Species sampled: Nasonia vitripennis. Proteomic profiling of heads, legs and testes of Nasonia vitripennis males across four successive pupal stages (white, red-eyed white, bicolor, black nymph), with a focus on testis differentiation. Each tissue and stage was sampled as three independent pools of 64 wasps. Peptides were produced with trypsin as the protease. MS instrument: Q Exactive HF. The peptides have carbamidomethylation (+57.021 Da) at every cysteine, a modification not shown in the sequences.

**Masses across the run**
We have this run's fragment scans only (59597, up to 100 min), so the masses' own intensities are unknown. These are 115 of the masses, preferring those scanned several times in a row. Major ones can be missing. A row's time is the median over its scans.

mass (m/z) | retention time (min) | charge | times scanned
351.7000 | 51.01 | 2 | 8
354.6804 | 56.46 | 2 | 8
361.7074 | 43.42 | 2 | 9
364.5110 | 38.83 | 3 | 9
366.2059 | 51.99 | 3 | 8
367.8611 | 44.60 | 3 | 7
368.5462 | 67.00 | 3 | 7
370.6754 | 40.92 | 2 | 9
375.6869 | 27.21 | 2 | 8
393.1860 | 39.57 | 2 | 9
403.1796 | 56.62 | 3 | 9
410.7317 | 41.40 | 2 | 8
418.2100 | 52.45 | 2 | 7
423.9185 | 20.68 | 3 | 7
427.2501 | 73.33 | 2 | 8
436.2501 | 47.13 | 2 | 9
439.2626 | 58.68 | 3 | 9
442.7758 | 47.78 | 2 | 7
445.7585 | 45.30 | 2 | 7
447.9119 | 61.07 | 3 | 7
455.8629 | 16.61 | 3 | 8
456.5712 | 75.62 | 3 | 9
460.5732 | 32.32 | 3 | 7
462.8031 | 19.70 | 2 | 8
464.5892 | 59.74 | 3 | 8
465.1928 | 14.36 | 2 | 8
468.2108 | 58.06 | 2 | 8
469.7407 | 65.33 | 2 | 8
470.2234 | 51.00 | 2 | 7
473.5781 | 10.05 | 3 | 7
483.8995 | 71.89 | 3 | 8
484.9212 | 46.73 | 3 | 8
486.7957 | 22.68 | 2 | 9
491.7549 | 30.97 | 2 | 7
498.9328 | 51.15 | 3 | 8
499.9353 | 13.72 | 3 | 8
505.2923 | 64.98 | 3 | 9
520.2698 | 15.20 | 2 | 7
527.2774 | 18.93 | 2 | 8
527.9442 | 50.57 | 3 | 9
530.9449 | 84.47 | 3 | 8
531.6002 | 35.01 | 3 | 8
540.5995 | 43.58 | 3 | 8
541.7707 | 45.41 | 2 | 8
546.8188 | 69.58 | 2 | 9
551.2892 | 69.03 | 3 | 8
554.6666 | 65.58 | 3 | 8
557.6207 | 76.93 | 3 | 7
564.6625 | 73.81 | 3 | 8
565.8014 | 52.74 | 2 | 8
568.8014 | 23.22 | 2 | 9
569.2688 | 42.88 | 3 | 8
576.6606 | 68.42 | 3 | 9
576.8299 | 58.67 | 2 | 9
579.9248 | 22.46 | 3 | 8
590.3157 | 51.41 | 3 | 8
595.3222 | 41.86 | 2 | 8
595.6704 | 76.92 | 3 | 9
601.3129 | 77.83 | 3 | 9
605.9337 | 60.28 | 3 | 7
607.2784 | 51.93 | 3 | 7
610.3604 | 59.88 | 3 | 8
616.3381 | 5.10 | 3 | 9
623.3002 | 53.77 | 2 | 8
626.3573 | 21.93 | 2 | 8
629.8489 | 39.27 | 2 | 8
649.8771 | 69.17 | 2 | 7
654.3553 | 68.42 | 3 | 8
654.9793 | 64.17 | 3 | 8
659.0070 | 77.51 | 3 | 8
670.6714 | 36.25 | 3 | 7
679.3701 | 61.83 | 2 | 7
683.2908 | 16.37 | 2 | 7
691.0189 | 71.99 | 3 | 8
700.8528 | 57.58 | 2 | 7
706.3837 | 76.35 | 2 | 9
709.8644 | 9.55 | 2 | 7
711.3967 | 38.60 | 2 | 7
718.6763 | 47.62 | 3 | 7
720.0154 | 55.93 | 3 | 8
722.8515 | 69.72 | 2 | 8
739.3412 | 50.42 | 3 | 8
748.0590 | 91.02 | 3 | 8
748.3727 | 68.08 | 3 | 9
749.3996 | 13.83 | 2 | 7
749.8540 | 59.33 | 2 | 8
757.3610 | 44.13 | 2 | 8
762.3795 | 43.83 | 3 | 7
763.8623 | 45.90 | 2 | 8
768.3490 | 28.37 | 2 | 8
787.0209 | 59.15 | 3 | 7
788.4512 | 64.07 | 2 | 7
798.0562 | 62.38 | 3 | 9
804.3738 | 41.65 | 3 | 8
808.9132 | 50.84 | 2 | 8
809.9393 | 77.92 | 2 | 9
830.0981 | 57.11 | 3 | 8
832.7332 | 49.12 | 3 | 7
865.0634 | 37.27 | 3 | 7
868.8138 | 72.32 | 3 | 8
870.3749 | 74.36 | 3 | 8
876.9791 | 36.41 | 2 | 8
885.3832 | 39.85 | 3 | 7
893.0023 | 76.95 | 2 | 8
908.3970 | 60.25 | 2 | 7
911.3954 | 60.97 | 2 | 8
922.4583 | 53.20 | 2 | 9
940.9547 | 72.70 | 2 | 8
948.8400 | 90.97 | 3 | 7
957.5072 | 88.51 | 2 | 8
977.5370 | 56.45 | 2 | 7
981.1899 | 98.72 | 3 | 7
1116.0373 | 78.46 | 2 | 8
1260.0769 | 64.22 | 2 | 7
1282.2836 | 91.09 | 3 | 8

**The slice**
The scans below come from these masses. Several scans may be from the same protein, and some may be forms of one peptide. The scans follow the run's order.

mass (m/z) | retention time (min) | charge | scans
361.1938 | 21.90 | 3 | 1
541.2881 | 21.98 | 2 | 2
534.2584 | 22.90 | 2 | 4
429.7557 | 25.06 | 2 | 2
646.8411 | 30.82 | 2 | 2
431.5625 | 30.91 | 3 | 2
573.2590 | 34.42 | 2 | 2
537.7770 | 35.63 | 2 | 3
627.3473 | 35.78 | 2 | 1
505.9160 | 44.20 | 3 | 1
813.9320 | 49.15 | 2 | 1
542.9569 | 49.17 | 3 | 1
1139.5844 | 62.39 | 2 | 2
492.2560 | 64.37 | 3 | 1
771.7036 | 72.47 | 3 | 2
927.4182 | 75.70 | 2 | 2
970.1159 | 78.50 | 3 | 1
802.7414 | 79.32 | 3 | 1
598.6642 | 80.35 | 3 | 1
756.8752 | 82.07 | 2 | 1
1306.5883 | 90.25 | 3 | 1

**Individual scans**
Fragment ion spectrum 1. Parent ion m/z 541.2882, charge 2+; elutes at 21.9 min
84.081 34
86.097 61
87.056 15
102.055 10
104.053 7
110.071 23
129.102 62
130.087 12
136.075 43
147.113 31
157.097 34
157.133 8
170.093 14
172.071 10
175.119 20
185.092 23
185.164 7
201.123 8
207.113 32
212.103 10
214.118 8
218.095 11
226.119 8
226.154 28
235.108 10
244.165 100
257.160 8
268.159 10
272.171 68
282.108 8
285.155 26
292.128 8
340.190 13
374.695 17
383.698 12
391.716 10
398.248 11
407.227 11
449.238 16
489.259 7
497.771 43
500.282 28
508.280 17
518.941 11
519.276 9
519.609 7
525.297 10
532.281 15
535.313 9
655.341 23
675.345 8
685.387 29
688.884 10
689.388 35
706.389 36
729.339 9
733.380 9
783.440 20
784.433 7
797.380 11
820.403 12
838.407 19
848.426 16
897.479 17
Putative peptide: SPNKFTYPK [almost certain]
Peaks accounted for: 147.113 -> y1 | 244.165 -> y2 | 407.227 -> y3 | 508.280 -> y4 | 655.341 -> y5 | 783.440 -> y6 | 897.479 -> y7 | 497.771 -> y8^2 | 185.092 -> b2 | 214.118 -> b4^2 | 675.345 -> b6 | 838.407 -> b7 | 129.102 -> y1-H2O | 130.087 -> y1-NH3 | 226.154 -> y2-H2O | 489.259 -> y8-NH3^2 | 282.108 -> b3-NH3 | 820.403 -> b7-H2O | 157.097 -> a2 | 532.281 -> prec-H2O^2 | 84.081 -> Imm-K-NH3 | 87.056 -> Imm-N | 136.075 -> Imm-Y

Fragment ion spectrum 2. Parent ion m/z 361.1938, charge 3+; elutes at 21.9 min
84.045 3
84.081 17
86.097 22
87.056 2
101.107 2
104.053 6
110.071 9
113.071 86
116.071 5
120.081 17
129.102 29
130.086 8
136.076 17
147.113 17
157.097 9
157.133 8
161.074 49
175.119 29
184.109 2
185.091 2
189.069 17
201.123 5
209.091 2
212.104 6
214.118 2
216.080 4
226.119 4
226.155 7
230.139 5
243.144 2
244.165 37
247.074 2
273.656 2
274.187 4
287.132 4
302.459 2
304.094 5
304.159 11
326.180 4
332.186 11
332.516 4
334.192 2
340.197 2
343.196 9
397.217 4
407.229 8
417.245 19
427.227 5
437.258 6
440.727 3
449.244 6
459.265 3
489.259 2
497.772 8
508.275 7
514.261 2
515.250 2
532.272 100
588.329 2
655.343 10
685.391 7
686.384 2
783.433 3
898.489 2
Same neutral mass as scan 1, at another charge and at about the same time. Shared peaks include scan 1's b4^2, y1, y2, y3, y4, y5, y6 and y8^2.
Putative peptide: SPNKFTYPK [almost certain]
Peaks accounted for: 147.113 -> y1 | 244.165 -> y2 | 407.229 -> y3 | 508.275 -> y4 | 655.343 -> y5 | 783.433 -> y6 | 449.244 -> y7^2 | 497.772 -> y8^2 | 185.091 -> b2 | 427.227 -> b4 | 214.118 -> b4^2 | 129.102 -> y1-H2O | 130.086 -> y1-NH3 | 226.155 -> y2-H2O | 440.727 -> y7-NH3^2 | 489.259 -> y8-NH3^2 | 157.097 -> a2 | 340.197 -> PNK internal | 84.081 -> Imm-K-NH3 | 87.056 -> Imm-N | 101.107 -> Imm-K | 120.081 -> Imm-F | 136.076 -> Imm-Y

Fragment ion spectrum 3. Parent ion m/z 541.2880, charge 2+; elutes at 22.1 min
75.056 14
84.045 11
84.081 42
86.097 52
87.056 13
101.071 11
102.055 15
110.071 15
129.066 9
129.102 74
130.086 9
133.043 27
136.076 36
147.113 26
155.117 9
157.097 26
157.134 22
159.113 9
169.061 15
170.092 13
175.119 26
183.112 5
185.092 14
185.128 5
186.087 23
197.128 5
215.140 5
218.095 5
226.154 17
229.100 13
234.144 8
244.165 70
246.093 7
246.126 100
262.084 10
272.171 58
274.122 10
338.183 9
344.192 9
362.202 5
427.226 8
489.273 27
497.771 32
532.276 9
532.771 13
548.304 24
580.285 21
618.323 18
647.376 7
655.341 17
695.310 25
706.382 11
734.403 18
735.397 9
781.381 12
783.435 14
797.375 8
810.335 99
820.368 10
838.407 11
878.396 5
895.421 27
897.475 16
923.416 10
The same precursor as scan 1 and at about the same time. Recurring here: scan 1's b2, b7, y1, y2, y5, y6, y7 and y8^2.
Putative peptide: SPNKFTYPK [almost certain]
Peaks accounted for: 147.113 -> y1 | 244.165 -> y2 | 655.341 -> y5 | 783.435 -> y6 | 897.475 -> y7 | 497.771 -> y8^2 | 185.092 -> b2 | 427.226 -> b4 | 838.407 -> b7 | 129.102 -> y1-H2O | 130.086 -> y1-NH3 | 226.154 -> y2-H2O | 246.126 -> y4-NH3^2 | 157.097 -> a2 | 532.276 -> prec-H2O^2 | 532.771 -> prec-NH3^2 | 84.081 -> Imm-K-NH3 | 87.056 -> Imm-N | 136.076 -> Imm-Y

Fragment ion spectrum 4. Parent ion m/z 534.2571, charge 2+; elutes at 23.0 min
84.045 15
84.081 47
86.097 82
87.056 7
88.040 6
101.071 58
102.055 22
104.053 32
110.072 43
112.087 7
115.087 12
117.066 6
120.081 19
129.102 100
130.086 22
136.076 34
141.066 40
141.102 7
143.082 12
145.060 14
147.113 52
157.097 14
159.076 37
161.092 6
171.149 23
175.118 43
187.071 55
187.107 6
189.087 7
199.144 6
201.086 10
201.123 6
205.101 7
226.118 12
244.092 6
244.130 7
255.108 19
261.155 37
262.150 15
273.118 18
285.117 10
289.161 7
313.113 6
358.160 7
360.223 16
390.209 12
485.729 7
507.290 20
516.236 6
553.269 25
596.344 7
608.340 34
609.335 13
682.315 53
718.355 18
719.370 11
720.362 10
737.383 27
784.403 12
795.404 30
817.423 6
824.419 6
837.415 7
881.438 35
Putative peptide: ADGSETFVNK [highly likely]
Peaks accounted for: 147.113 -> y1 | 261.155 -> y2 | 360.223 -> y3 | 507.290 -> y4 | 608.340 -> y5 | 737.383 -> y6 | 824.419 -> y7 | 881.438 -> y8 | 187.071 -> b2 | 244.092 -> b3 | 129.102 -> y1-H2O | 130.086 -> y1-NH3 | 244.130 -> y2-NH3 | 719.370 -> y6-H2O | 720.362 -> y6-NH3 | 313.113 -> b4-H2O | 159.076 -> a2 | 84.045 -> Imm-E-H2O | 84.081 -> Imm-K-NH3 | 87.056 -> Imm-N | 88.040 -> Imm-D | 102.055 -> Imm-E | 120.081 -> Imm-F
Further peaks fit a co-eluting peptide: GSQIEYTGGR [z=2] - 145.060 -> b2 | 175.118 -> y1 | 273.118 -> b3 | 289.161 -> y3 | 390.209 -> y4 | 553.269 -> y5 | 682.315 -> y6

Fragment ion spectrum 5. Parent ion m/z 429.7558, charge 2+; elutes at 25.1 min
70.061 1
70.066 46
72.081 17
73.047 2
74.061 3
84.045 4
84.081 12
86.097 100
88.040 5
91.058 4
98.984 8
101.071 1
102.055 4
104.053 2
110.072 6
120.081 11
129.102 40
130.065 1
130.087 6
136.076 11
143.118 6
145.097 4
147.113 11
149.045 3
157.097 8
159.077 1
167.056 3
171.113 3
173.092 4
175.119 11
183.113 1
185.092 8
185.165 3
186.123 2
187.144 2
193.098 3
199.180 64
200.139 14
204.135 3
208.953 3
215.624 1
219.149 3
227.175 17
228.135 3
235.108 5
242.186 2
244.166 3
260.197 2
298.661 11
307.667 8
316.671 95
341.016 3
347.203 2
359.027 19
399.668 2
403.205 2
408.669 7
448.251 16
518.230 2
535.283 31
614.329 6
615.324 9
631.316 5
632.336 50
Putative peptide: LLPSTTAR [almost certain]
Peaks accounted for: 175.119 -> y1 | 347.203 -> y3 | 448.251 -> y4 | 535.283 -> y5 | 632.336 -> y6 | 316.671 -> y6^2 | 227.175 -> b2 | 215.624 -> y4-H2O^2 | 614.329 -> y6-H2O | 307.667 -> y6-H2O^2 | 199.180 -> a2 | 145.097 -> TA-CO internal | 157.097 -> PS-CO internal | 173.092 -> TA internal | 185.092 -> PS internal | 70.066 -> Imm-P | 74.061 -> Imm-T | 86.097 -> Imm-L/I

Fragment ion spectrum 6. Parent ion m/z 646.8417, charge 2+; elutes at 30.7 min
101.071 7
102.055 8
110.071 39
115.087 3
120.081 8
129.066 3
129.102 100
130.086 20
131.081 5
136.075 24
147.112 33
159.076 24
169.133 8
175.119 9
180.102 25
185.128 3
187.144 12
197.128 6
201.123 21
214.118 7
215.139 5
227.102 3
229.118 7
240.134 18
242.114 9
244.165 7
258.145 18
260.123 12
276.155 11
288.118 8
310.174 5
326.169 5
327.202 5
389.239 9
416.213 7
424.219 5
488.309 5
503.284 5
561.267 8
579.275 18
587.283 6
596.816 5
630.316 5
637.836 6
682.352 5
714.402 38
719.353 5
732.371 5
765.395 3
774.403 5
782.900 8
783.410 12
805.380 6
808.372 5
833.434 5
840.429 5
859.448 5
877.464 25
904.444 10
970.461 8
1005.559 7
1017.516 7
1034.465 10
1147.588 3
Putative peptide: TGEKYPEVLEK [almost certain]
Peaks accounted for: 147.112 -> y1 | 276.155 -> y2 | 389.239 -> y3 | 488.309 -> y4 | 714.402 -> y6 | 877.464 -> y7 | 1005.559 -> y8 | 503.284 -> y8^2 | 159.076 -> b2 | 288.118 -> b3 | 416.213 -> b4 | 579.275 -> b5 | 904.444 -> b8 | 1017.516 -> b9 | 129.102 -> y1-H2O | 130.086 -> y1-NH3 | 258.145 -> y2-H2O | 859.448 -> y7-H2O | 561.267 -> b5-H2O | 131.081 -> a2 | 260.123 -> a3 | 637.836 -> prec-H2O^2 | 201.123 -> EV-CO internal | 227.102 -> PE internal | 229.118 -> EV internal | 326.169 -> PEV internal | 102.055 -> Imm-E | 136.075 -> Imm-Y

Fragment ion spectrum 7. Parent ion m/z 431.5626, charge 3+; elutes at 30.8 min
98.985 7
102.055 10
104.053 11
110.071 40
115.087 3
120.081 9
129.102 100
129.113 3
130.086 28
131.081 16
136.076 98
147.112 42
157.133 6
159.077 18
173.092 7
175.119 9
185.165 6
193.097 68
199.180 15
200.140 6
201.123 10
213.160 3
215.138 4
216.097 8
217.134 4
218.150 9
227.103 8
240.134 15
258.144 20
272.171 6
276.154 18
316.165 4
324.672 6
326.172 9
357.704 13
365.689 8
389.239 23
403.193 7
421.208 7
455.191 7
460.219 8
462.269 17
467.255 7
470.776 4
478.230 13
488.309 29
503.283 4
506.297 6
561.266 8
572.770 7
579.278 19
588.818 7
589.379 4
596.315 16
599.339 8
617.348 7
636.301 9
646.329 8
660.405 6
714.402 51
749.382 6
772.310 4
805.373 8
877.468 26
Same neutral mass as scan 6, in a different charge state and at about the same time. Shared peaks include that scan's b5, y1, y2, y3, y4, y6, y7 and y8^2.
Putative peptide: TGEKYPEVLEK [almost certain]
Peaks accounted for: 147.112 -> y1 | 276.154 -> y2 | 389.239 -> y3 | 488.309 -> y4 | 617.348 -> y5 | 714.402 -> y6 | 357.704 -> y6^2 | 877.468 -> y7 | 503.283 -> y8^2 | 596.315 -> y10^2 | 159.077 -> b2 | 579.278 -> b5 | 805.373 -> b7 | 403.193 -> b7^2 | 129.102 -> y1-H2O | 130.086 -> y1-NH3 | 258.144 -> y2-H2O | 599.339 -> y5-H2O | 561.266 -> b5-H2O | 131.081 -> a2 | 185.165 -> VL-CO internal | 213.160 -> VL internal | 227.103 -> PE internal | 326.172 -> PEV internal | 421.208 -> EKY internal | 478.230 -> GEKY internal | 102.055 -> Imm-E | 136.076 -> Imm-Y

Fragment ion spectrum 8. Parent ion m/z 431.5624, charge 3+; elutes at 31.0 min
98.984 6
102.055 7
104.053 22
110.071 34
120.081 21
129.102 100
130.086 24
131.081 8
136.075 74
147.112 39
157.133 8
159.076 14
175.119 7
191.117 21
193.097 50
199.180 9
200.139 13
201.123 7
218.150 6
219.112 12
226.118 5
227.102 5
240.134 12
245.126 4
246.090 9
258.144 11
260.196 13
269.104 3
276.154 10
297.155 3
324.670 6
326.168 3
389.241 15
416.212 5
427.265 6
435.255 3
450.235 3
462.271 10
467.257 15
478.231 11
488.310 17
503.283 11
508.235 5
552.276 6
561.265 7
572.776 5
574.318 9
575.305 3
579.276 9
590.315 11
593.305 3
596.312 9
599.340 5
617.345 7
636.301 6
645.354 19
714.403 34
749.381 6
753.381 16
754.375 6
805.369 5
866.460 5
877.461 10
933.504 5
Same precursor as scan 7 and at about the same time. Shared peaks include scan 7's y2, y3, y4, y5, y6, y7, y8^2 and y10^2.
Putative peptide: TGEKYPEVLEK [almost certain]
Peaks accounted for: 147.112 -> y1 | 276.154 -> y2 | 389.241 -> y3 | 488.310 -> y4 | 617.345 -> y5 | 714.403 -> y6 | 877.461 -> y7 | 503.283 -> y8^2 | 596.312 -> y10^2 | 159.076 -> b2 | 416.212 -> b4 | 579.276 -> b5 | 805.369 -> b7 | 129.102 -> y1-H2O | 130.086 -> y1-NH3 | 258.144 -> y2-H2O | 599.340 -> y5-H2O | 561.265 -> b5-H2O | 131.081 -> a2 | 326.168 -> PEV internal | 478.231 -> GEKY internal | 102.055 -> Imm-E | 136.075 -> Imm-Y

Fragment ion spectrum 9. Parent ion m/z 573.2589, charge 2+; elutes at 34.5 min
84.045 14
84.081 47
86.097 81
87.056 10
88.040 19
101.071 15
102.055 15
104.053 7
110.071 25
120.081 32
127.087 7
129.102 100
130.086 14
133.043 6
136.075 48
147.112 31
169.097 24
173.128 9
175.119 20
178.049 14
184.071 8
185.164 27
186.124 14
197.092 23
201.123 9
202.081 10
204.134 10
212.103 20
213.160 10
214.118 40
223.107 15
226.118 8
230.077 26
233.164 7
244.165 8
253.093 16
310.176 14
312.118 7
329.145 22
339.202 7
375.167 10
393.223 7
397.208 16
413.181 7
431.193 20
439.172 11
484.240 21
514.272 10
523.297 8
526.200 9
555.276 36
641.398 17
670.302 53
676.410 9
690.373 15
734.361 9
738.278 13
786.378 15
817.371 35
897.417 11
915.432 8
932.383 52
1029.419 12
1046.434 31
Putative peptide: VNDFDASSYK [almost certain]
Peaks accounted for: 147.112 -> y1 | 310.176 -> y2 | 397.208 -> y3 | 484.240 -> y4 | 555.276 -> y5 | 670.302 -> y6 | 817.371 -> y7 | 1046.434 -> y9 | 214.118 -> b2 | 329.145 -> b3 | 129.102 -> y1-H2O | 130.086 -> y1-NH3 | 1029.419 -> y9-NH3 | 197.092 -> b2-NH3 | 312.118 -> b3-NH3 | 186.124 -> a2 | 84.081 -> Imm-K-NH3 | 87.056 -> Imm-N | 88.040 -> Imm-D | 120.081 -> Imm-F | 136.075 -> Imm-Y

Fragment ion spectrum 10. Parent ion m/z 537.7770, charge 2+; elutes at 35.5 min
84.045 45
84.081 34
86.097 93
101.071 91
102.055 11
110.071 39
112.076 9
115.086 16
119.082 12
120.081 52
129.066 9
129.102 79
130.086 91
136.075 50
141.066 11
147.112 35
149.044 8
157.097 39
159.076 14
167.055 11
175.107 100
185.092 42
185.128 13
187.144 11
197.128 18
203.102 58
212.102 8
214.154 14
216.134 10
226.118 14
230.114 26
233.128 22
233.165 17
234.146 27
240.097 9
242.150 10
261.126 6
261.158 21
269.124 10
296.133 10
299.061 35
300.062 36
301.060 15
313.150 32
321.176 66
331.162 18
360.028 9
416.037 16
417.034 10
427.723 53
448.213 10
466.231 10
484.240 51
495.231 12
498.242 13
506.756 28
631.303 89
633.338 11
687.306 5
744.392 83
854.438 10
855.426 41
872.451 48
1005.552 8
Putative peptide: TTQIFYSSK [almost certain]
Peaks accounted for: 147.112 -> y1 | 234.146 -> y2 | 321.176 -> y3 | 484.240 -> y4 | 631.303 -> y5 | 744.392 -> y6 | 872.451 -> y7 | 203.102 -> b2 | 331.162 -> b3 | 129.102 -> y1-H2O | 130.086 -> y1-NH3 | 216.134 -> y2-H2O | 466.231 -> y4-H2O | 854.438 -> y7-H2O | 855.426 -> y7-NH3 | 427.723 -> y7-H2O^2 | 185.092 -> b2-H2O | 313.150 -> b3-H2O | 175.107 -> a2 | 212.102 -> TQ-H2O internal | 214.154 -> QI-CO internal | 230.114 -> TQ internal | 233.165 -> IF-CO internal | 242.150 -> QI internal | 261.158 -> IF internal | 84.045 -> Imm-Q-NH3 | 84.081 -> Imm-K-NH3 | 86.097 -> Imm-L/I | 101.071 -> Imm-Q | 120.081 -> Imm-F | 136.075 -> Imm-Y

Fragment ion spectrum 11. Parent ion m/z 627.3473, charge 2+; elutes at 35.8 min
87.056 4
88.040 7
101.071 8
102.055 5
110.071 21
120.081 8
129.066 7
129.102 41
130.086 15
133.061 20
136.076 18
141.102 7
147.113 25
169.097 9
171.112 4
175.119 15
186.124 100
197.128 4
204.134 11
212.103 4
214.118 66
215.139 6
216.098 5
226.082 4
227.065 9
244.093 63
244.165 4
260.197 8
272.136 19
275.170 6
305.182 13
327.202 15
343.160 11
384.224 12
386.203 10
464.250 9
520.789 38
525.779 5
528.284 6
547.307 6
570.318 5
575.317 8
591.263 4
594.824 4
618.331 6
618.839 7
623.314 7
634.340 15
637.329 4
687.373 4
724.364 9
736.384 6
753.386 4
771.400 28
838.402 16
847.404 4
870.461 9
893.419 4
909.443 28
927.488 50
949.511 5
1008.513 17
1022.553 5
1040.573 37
Putative peptide: NVLGVHSLETGK [almost certain]
Peaks accounted for: 147.113 -> y1 | 204.134 -> y2 | 305.182 -> y3 | 547.307 -> y5 | 634.340 -> y6 | 771.400 -> y7 | 386.203 -> y7^2 | 870.461 -> y8 | 927.488 -> y9 | 464.250 -> y9^2 | 1040.573 -> y10 | 520.789 -> y10^2 | 570.318 -> y11^2 | 214.118 -> b2 | 327.202 -> b3 | 384.224 -> b4 | 949.511 -> b9 | 525.779 -> b10^2 | 129.102 -> y1-H2O | 130.086 -> y1-NH3 | 753.386 -> y7-H2O | 1022.553 -> y10-H2O | 87.056 -> a1 | 186.124 -> a2 | 171.112 -> LG internal | 102.055 -> Imm-E | 110.071 -> Imm-H
Further peaks fit a co-eluting peptide: DQVANSSFVER [z=2] - 175.119 -> y1 | 244.093 -> b2 | 343.160 -> b3 | 637.329 -> y5 | 724.364 -> y6 | 838.402 -> y7 | 909.443 -> y8 | 1008.513 -> y9

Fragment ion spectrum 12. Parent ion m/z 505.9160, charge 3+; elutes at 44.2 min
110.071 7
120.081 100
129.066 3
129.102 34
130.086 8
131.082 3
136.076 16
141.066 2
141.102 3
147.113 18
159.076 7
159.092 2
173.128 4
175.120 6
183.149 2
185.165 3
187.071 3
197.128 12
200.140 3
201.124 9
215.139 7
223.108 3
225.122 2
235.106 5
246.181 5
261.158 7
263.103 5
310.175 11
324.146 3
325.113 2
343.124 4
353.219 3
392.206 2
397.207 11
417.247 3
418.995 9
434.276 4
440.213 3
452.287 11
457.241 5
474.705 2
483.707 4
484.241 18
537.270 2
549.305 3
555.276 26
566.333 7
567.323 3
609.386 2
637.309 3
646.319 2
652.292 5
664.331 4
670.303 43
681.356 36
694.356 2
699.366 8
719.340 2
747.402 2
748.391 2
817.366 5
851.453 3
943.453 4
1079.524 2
Relative to scan 9, this peptide measures about 370.22 Da heavier. Shared peaks include scan 9's y1, y2, y3, y4, y5, y6 and y7. Shifted by that mass: scan 9's b3 to 699.366 (b6 here).
Putative peptide: EIKVNDFDASSYK [almost certain]
Peaks accounted for: 147.113 -> y1 | 310.175 -> y2 | 397.207 -> y3 | 484.241 -> y4 | 555.276 -> y5 | 670.303 -> y6 | 817.366 -> y7 | 637.309 -> y11^2 | 699.366 -> b6 | 129.102 -> y1-H2O | 130.086 -> y1-NH3 | 537.270 -> y5-H2O | 652.292 -> y6-H2O | 225.122 -> b2-H2O | 353.219 -> b3-H2O | 452.287 -> b4-H2O | 566.333 -> b5-H2O | 681.356 -> b6-H2O | 943.453 -> b8-H2O | 215.139 -> a2 | 131.082 -> AS-CO internal | 141.066 -> AS-H2O internal | 159.076 -> AS internal | 187.071 -> DA internal | 235.106 -> DF-CO internal | 263.103 -> DF internal | 457.241 -> KVND internal | 120.081 -> Imm-F | 136.076 -> Imm-Y

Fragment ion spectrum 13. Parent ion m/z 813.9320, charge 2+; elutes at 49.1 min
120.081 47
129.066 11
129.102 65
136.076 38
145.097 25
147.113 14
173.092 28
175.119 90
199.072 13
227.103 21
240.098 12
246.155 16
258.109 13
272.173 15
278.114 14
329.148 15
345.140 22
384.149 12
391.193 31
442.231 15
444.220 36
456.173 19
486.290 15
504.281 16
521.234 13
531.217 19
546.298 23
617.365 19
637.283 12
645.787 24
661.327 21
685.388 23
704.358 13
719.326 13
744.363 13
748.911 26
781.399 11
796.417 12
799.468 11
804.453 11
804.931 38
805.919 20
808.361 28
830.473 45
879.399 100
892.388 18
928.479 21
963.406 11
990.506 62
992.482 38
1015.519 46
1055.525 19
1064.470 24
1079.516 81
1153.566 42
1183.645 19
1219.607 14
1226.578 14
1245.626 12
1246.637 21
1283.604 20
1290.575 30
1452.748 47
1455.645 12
Putative peptide: GAEALLSNTGLRPGDR [highly likely]
Peaks accounted for: 175.119 -> y1 | 444.220 -> y4 | 685.388 -> y13^2 | 129.066 -> b2 | 258.109 -> b3 | 329.148 -> b4 | 442.231 -> b5 | 1183.645 -> b12 | 1452.748 -> b15 | 1055.525 -> y10-NH3 | 240.098 -> b3-H2O | 804.931 -> prec-H2O^2
Further peaks fit a co-eluting peptide: TAGDGFSIAM[+15.9949]DNSVAR [z=2] - 173.092 -> b2 | 246.155 -> y2 | 345.140 -> b4 | 546.298 -> y5 | 661.327 -> y6 | 808.361 -> y7 | 879.399 -> y8 | 992.482 -> y9 | 1079.516 -> y10 | 1226.578 -> y11 | 1283.604 -> y12

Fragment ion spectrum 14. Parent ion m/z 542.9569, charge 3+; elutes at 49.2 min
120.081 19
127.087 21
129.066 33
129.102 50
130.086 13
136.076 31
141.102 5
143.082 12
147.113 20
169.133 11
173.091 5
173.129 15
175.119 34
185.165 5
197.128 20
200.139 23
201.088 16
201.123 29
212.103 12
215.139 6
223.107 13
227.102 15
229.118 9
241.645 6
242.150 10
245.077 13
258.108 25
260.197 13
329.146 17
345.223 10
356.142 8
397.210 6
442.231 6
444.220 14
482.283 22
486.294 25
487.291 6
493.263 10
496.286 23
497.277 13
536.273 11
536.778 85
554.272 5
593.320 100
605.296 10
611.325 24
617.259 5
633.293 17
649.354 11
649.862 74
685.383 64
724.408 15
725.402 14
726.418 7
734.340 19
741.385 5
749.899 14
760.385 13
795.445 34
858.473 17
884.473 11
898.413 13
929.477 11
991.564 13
Same neutral mass as scan 13, in a different charge state and at about the same time. Recurring here: that scan's b2, b3, b4, b5, y1, y4 and y13^2.
Putative peptide: GAEALLSNTGLRPGDR [almost certain]
Peaks accounted for: 175.119 -> y1 | 444.220 -> y4 | 493.263 -> y9^2 | 536.778 -> y10^2 | 593.320 -> y11^2 | 649.862 -> y12^2 | 685.383 -> y13^2 | 749.899 -> y14^2 | 129.066 -> b2 | 258.108 -> b3 | 329.146 -> b4 | 442.231 -> b5 | 741.385 -> y14-NH3^2
Further peaks fit a co-eluting peptide: SYKPEEIQYPELK [z=3] - 147.113 -> y1 | 260.197 -> y2 | 486.294 -> y4 | 605.296 -> b5 | 649.354 -> y5 | 734.340 -> b6

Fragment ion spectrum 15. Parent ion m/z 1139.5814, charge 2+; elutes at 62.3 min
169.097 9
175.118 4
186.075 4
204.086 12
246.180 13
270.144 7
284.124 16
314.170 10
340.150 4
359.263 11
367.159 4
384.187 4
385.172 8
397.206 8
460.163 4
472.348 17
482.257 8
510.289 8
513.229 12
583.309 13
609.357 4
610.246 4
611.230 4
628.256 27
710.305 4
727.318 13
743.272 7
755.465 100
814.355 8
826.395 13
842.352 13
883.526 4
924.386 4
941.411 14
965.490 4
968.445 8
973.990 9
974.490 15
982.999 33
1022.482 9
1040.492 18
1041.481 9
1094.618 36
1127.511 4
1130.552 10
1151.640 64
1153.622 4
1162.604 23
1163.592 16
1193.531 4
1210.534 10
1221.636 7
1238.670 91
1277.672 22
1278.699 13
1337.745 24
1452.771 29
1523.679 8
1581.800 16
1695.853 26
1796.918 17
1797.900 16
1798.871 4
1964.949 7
Putative peptide: VVDPATNEDVSGPNQPGELLVK [almost certain]
Peaks accounted for: 246.180 -> y2 | 359.263 -> y3 | 472.348 -> y4 | 755.465 -> y7 | 883.526 -> y8 | 1094.618 -> y10 | 1151.640 -> y11 | 1238.670 -> y12 | 1337.745 -> y13 | 1452.771 -> y14 | 1581.800 -> y15 | 1695.853 -> y16 | 1796.918 -> y17 | 982.999 -> y19^2 | 314.170 -> b3 | 482.257 -> b5 | 583.309 -> b6 | 826.395 -> b8 | 941.411 -> b9 | 1040.492 -> b10 | 1127.511 -> b11 | 1523.679 -> b15 | 1221.636 -> y12-NH3 | 973.990 -> y19-H2O^2 | 974.490 -> y19-NH3^2 | 924.386 -> b9-NH3 | 1022.482 -> b10-H2O | 169.097 -> PA internal | 270.144 -> PAT internal | 284.124 -> DPA internal | 384.187 -> PATN internal | 385.172 -> DPAT internal | 397.206 -> PGEL internal | 460.163 -> TNED internal | 510.289 -> PGELL internal | 513.229 -> PATNE internal | 609.357 -> PGELLV internal | 628.256 -> PATNED internal

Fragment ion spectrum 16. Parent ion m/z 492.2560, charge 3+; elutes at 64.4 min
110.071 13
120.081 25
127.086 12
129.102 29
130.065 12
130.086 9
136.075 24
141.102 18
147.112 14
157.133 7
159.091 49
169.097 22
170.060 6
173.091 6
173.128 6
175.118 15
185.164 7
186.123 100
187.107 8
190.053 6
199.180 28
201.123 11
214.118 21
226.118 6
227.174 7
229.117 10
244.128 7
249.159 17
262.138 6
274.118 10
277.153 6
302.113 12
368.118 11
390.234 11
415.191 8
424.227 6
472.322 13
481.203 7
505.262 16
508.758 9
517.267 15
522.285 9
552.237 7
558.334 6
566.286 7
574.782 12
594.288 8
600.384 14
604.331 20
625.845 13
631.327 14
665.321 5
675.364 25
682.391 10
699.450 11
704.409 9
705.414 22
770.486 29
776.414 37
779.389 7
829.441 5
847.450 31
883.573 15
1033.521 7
Putative peptide: NVLDWATAVDKDK [almost certain]
Peaks accounted for: 147.112 -> y1 | 262.138 -> y2 | 390.234 -> y3 | 505.262 -> y4 | 604.331 -> y5 | 675.364 -> y6 | 776.414 -> y7 | 847.450 -> y8 | 424.227 -> y8^2 | 1033.521 -> y9 | 517.267 -> y9^2 | 574.782 -> y10^2 | 631.327 -> y11^2 | 214.118 -> b2 | 129.102 -> y1-H2O | 130.086 -> y1-NH3 | 244.128 -> y2-H2O | 187.107 -> y3-NH3^2 | 829.441 -> y8-H2O | 508.758 -> y9-NH3^2 | 186.123 -> a2 | 173.091 -> AT internal | 201.123 -> LD-CO internal | 229.117 -> LD internal | 274.118 -> DW-CO internal | 302.113 -> DW internal | 159.091 -> Imm-W
Further peaks fit a co-eluting peptide: IIDDHLAVQAIIR [z=3] - 175.118 -> y1 | 227.174 -> b2 | 472.322 -> y4 | 594.288 -> b5 | 600.384 -> y5 | 699.450 -> y6 | 770.486 -> y7 | 883.573 -> y8

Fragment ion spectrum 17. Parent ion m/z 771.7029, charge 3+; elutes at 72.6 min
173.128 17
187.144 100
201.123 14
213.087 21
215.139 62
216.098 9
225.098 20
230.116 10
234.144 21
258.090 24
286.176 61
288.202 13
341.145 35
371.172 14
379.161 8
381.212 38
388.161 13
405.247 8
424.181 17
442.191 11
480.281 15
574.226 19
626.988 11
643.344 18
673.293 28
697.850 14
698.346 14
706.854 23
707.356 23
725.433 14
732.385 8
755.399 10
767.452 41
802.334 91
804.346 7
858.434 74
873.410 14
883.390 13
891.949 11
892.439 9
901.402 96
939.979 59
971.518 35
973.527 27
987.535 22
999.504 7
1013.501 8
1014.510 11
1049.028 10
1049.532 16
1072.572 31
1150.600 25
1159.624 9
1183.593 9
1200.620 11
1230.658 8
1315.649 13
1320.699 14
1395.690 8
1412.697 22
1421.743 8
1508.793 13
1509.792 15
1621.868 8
Putative peptide: SHYGEVEVPDQTLSQYVFSK [almost certain]
Peaks accounted for: 234.144 -> y2 | 381.212 -> y3 | 480.281 -> y4 | 643.344 -> y5 | 858.434 -> y7 | 971.518 -> y8 | 1072.572 -> y9 | 1200.620 -> y10 | 1315.649 -> y11 | 1412.697 -> y12 | 706.854 -> y12^2 | 225.098 -> b2 | 388.161 -> b3 | 574.226 -> b5 | 673.293 -> b6 | 802.334 -> b7 | 901.402 -> b8 | 1183.593 -> y10-NH3 | 697.850 -> y12-H2O^2 | 698.346 -> y12-NH3^2 | 883.390 -> b8-H2O | 873.410 -> a8 | 173.128 -> LS-CO internal | 201.123 -> LS internal | 213.087 -> PD internal | 216.098 -> SQ internal | 341.145 -> PDQ internal | 379.161 -> SQY internal | 442.191 -> PDQT internal | 707.356 -> y12^2+i
Further peaks fit a co-eluting peptide: TIAFPCISTGIYGYPQRPAAK [z=3] - 215.139 -> b2 | 286.176 -> b3 | 767.452 -> y7 | 987.535 -> y9 | 1150.600 -> y10 | 1320.699 -> y12 | 1421.743 -> y13 | 1621.868 -> y15

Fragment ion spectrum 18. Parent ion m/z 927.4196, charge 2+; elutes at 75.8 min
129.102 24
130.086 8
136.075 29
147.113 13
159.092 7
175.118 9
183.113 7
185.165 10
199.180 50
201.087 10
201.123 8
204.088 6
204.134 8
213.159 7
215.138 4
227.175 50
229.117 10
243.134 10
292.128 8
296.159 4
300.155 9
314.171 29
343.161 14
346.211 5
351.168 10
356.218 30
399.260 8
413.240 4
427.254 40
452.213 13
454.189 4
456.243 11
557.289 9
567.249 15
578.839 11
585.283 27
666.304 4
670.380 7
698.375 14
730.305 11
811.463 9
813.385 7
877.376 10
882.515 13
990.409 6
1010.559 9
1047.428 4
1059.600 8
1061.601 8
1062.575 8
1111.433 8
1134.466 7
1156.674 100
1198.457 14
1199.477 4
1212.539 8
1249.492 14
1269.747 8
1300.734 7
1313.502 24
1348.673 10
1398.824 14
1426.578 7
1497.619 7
Putative peptide: none found

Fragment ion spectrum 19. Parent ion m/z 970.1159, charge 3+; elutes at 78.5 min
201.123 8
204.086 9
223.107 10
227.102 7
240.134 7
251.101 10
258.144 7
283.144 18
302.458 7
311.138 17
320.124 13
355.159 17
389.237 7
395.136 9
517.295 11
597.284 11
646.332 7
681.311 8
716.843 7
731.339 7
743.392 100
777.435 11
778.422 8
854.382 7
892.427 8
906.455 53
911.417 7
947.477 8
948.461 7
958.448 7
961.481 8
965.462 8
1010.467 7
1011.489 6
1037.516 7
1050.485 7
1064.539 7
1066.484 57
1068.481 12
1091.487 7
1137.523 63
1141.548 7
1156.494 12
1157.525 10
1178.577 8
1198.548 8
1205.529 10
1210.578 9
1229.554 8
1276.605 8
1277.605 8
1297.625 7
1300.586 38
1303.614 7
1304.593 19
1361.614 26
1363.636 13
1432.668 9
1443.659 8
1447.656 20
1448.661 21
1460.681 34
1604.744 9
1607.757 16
Putative peptide: YSSITWTHDNVGVFYACYPEQLEK as its M+1 isotope [almost certain]
Peaks accounted for: 389.237 -> y3 | 517.295 -> y4 | 646.332 -> y5 | 743.392 -> y6 | 906.455 -> y7 | 1066.484 -> y8 | 1137.523 -> y9 | 1300.586 -> y10 | 1447.656 -> y11 | 251.101 -> b2 | 1091.487 -> b9 | 1205.529 -> b10 | 1304.593 -> b11 | 1361.614 -> b12 | 681.311 -> b12^2 | 1460.681 -> b13 | 1607.757 -> b14 | 258.144 -> y2-H2O | 1276.605 -> y21-H2O^2 | 1363.636 -> y23-H2O^2 | 320.124 -> b3-H2O | 958.448 -> b8-H2O | 1443.659 -> b13-NH3 | 223.107 -> a2 | 201.123 -> SI internal | 227.102 -> PE internal | 283.144 -> FY-CO internal | 311.138 -> FY internal | 355.159 -> PEQ internal | 395.136 -> YAC internal | 597.284 -> PEQLE internal | 1448.661 -> y11+i

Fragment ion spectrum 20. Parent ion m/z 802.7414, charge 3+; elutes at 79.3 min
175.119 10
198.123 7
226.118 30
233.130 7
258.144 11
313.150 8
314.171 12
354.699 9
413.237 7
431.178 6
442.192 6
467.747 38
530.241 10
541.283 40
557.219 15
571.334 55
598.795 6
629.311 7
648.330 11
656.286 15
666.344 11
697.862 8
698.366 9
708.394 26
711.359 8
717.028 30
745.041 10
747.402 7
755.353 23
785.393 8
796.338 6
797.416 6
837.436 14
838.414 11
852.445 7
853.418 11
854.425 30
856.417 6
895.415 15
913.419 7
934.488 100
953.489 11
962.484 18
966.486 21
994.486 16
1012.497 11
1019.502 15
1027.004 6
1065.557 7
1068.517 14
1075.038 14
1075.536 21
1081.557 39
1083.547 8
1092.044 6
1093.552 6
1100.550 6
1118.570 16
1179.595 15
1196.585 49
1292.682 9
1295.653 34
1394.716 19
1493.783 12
Putative peptide: VGTPQSEDVVVVDFPEHPLWR [almost certain]
Peaks accounted for: 175.119 -> y1 | 571.334 -> y4 | 708.394 -> y5 | 354.699 -> y5^2 | 837.436 -> y6 | 934.488 -> y7 | 467.747 -> y7^2 | 1081.557 -> y8 | 541.283 -> y8^2 | 1196.585 -> y9 | 598.795 -> y9^2 | 1295.653 -> y10 | 648.330 -> y10^2 | 1394.716 -> y11 | 697.862 -> y11^2 | 1493.783 -> y12 | 747.402 -> y12^2 | 962.484 -> y16^2 | 1075.038 -> y18^2 | 717.028 -> y18^3 | 258.144 -> b3 | 913.419 -> b9 | 1012.497 -> b10 | 895.415 -> b9-H2O | 994.486 -> b10-H2O | 1093.552 -> b11-H2O | 198.123 -> PQ-CO internal | 226.118 -> PQ internal | 313.150 -> PQS internal | 314.171 -> DVV internal | 413.237 -> DVVV internal | 431.178 -> SEDV internal | 442.192 -> PQSE internal | 557.219 -> PQSED internal | 656.286 -> PQSEDV internal | 698.366 -> y11^2+i | 1075.536 -> y18^2+i

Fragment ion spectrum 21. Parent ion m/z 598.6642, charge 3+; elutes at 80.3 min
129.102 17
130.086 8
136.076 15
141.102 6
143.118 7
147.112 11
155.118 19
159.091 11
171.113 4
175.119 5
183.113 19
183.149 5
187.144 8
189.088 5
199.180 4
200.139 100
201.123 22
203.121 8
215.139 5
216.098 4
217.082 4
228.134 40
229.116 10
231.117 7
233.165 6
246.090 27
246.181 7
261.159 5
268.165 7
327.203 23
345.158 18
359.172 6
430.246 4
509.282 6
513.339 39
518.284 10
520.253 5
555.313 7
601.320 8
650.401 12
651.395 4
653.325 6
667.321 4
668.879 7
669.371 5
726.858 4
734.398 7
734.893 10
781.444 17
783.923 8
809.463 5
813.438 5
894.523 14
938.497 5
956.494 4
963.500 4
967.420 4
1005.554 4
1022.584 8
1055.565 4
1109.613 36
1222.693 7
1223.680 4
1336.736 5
Putative peptide: NLVMNISQLMHPGIVK [almost certain]
Peaks accounted for: 147.112 -> y1 | 246.181 -> y2 | 513.339 -> y5 | 650.401 -> y6 | 781.444 -> y7 | 894.523 -> y8 | 1022.584 -> y9 | 1109.613 -> y10 | 555.313 -> y10^2 | 1222.693 -> y11 | 1336.736 -> y12 | 668.879 -> y12^2 | 734.398 -> y13^2 | 783.923 -> y14^2 | 228.134 -> b2 | 327.203 -> b3 | 129.102 -> y1-H2O | 130.086 -> y1-NH3 | 1005.554 -> y9-NH3 | 200.139 -> a2 | 143.118 -> GI-CO internal | 171.113 -> GI internal | 183.113 -> IS-H2O internal | 201.123 -> IS internal | 203.121 -> VM-CO internal | 216.098 -> SQ internal | 231.117 -> VM internal | 246.090 -> MN internal | 268.165 -> PGI internal | 345.158 -> VMN internal | 359.172 -> MNI internal | 734.893 -> y13^2+i

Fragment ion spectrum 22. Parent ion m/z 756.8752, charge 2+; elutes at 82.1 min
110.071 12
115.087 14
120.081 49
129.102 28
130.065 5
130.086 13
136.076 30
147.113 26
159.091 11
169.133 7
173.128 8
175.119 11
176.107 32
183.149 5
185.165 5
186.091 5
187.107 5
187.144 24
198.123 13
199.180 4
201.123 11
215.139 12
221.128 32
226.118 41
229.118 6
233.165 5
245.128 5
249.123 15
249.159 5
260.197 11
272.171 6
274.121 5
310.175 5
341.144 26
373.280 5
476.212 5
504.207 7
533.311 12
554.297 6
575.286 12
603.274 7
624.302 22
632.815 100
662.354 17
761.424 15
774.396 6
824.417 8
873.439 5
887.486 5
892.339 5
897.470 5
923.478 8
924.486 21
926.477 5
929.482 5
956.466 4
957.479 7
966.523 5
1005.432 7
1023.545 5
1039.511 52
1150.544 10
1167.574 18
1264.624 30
Putative peptide: FTPQDYVECLIK [almost certain]
Peaks accounted for: 147.113 -> y1 | 260.197 -> y2 | 373.280 -> y3 | 533.311 -> y4 | 662.354 -> y5 | 761.424 -> y6 | 924.486 -> y7 | 1039.511 -> y8 | 1167.574 -> y9 | 1264.624 -> y10 | 632.815 -> y10^2 | 249.123 -> b2 | 129.102 -> y1-H2O | 130.086 -> y1-NH3 | 1150.544 -> y9-NH3 | 575.286 -> y9-H2O^2 | 624.302 -> y10-NH3^2 | 221.128 -> a2 | 198.123 -> PQ-CO internal | 201.123 -> VE-CO internal | 226.118 -> PQ internal | 229.118 -> VE internal | 274.121 -> CL internal | 341.144 -> PQD internal | 504.207 -> PQDY internal | 603.274 -> PQDYV internal | 120.081 -> Imm-F | 136.076 -> Imm-Y

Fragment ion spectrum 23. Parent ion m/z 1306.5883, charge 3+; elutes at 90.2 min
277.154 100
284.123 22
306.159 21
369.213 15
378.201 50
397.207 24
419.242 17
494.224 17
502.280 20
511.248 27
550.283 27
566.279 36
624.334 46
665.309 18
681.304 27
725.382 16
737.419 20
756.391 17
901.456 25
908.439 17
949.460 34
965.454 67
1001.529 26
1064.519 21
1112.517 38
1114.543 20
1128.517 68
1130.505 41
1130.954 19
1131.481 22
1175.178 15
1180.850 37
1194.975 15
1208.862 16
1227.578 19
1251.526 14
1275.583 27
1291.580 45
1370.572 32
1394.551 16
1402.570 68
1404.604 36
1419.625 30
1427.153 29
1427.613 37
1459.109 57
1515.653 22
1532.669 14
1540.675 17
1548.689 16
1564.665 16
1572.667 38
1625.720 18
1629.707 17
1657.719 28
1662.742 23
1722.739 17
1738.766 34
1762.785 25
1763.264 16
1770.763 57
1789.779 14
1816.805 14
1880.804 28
Putative peptide: unassigned

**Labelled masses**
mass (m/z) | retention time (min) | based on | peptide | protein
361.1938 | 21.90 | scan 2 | SPNKFTYPK | Prolyl endopeptidase (A0A7M7LLY6)
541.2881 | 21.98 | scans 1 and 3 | SPNKFTYPK | Prolyl endopeptidase (A0A7M7LLY6)
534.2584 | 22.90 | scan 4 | ADGSETFVNK | Prolyl endopeptidase (A0A7M7LLY6)
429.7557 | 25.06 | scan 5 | LLPSTTAR | Luciferin 4-monooxygenase (A0A7M7G9N2)
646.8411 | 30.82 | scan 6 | TGEKYPEVLEK | Prolyl endopeptidase (A0A7M7LLY6)
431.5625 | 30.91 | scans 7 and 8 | TGEKYPEVLEK | Prolyl endopeptidase (A0A7M7LLY6)
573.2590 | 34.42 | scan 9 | VNDFDASSYK | Prolyl endopeptidase (A0A7M7LLY6)
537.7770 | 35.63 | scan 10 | TTQIFYSSK | Prolyl endopeptidase (A0A7M7LLY6)
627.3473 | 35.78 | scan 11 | NVLGVHSLETGK | Prolyl endopeptidase (A0A7M7LLY6)
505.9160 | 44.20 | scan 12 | EIKVNDFDASSYK | Prolyl endopeptidase (A0A7M7LLY6)
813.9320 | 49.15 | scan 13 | GAEALLSNTGLRPGDR | Luciferin 4-monooxygenase (A0A7M7G9N2)
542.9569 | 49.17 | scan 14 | GAEALLSNTGLRPGDR | Luciferin 4-monooxygenase (A0A7M7G9N2)
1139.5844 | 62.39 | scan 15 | VVDPATNEDVSGPNQPGELLVK | Luciferin 4-monooxygenase (A0A7M7G9N2)
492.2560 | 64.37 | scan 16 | NVLDWATAVDKDK | Prolyl endopeptidase (A0A7M7LLY6)
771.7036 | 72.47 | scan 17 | SHYGEVEVPDQTLSQYVFSK | Luciferin 4-monooxygenase (A0A7M7G9N2)
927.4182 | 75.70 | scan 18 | unassigned | -
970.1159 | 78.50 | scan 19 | YSSITWTHDNVGVFYACYPEQLEK as its M+1 isotope | Prolyl endopeptidase (A0A7M7LLY6)
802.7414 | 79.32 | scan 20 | VGTPQSEDVVVVDFPEHPLWR | Prolyl endopeptidase (A0A7M7LLY6)
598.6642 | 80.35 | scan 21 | NLVMNISQLMHPGIVK | Luciferin 4-monooxygenase (A0A7M7G9N2)
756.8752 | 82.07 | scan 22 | FTPQDYVECLIK | Luciferin 4-monooxygenase (A0A7M7G9N2)
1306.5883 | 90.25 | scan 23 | unassigned | -

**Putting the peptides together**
- Scans 1, 2, 3, 4, 6, 7, 8, 9, 10, 11, 12, 16, 19 and 20: 10 peptides of Prolyl endopeptidase (A0A7M7LLY6). These scans cover residues 77-85, 237-247, 250-283, 292-312, 411-423, 434-445 and 499-520 of its 783 residues.
- Scans 5, 13, 14, 15, 17, 21 and 22: 6 peptides of Luciferin 4-monooxygenase (100121108, A0A7M7G9N2). These scans cover residues 34-53, 84-99, 229-244, 288-299 and 389-418 of its 568 residues.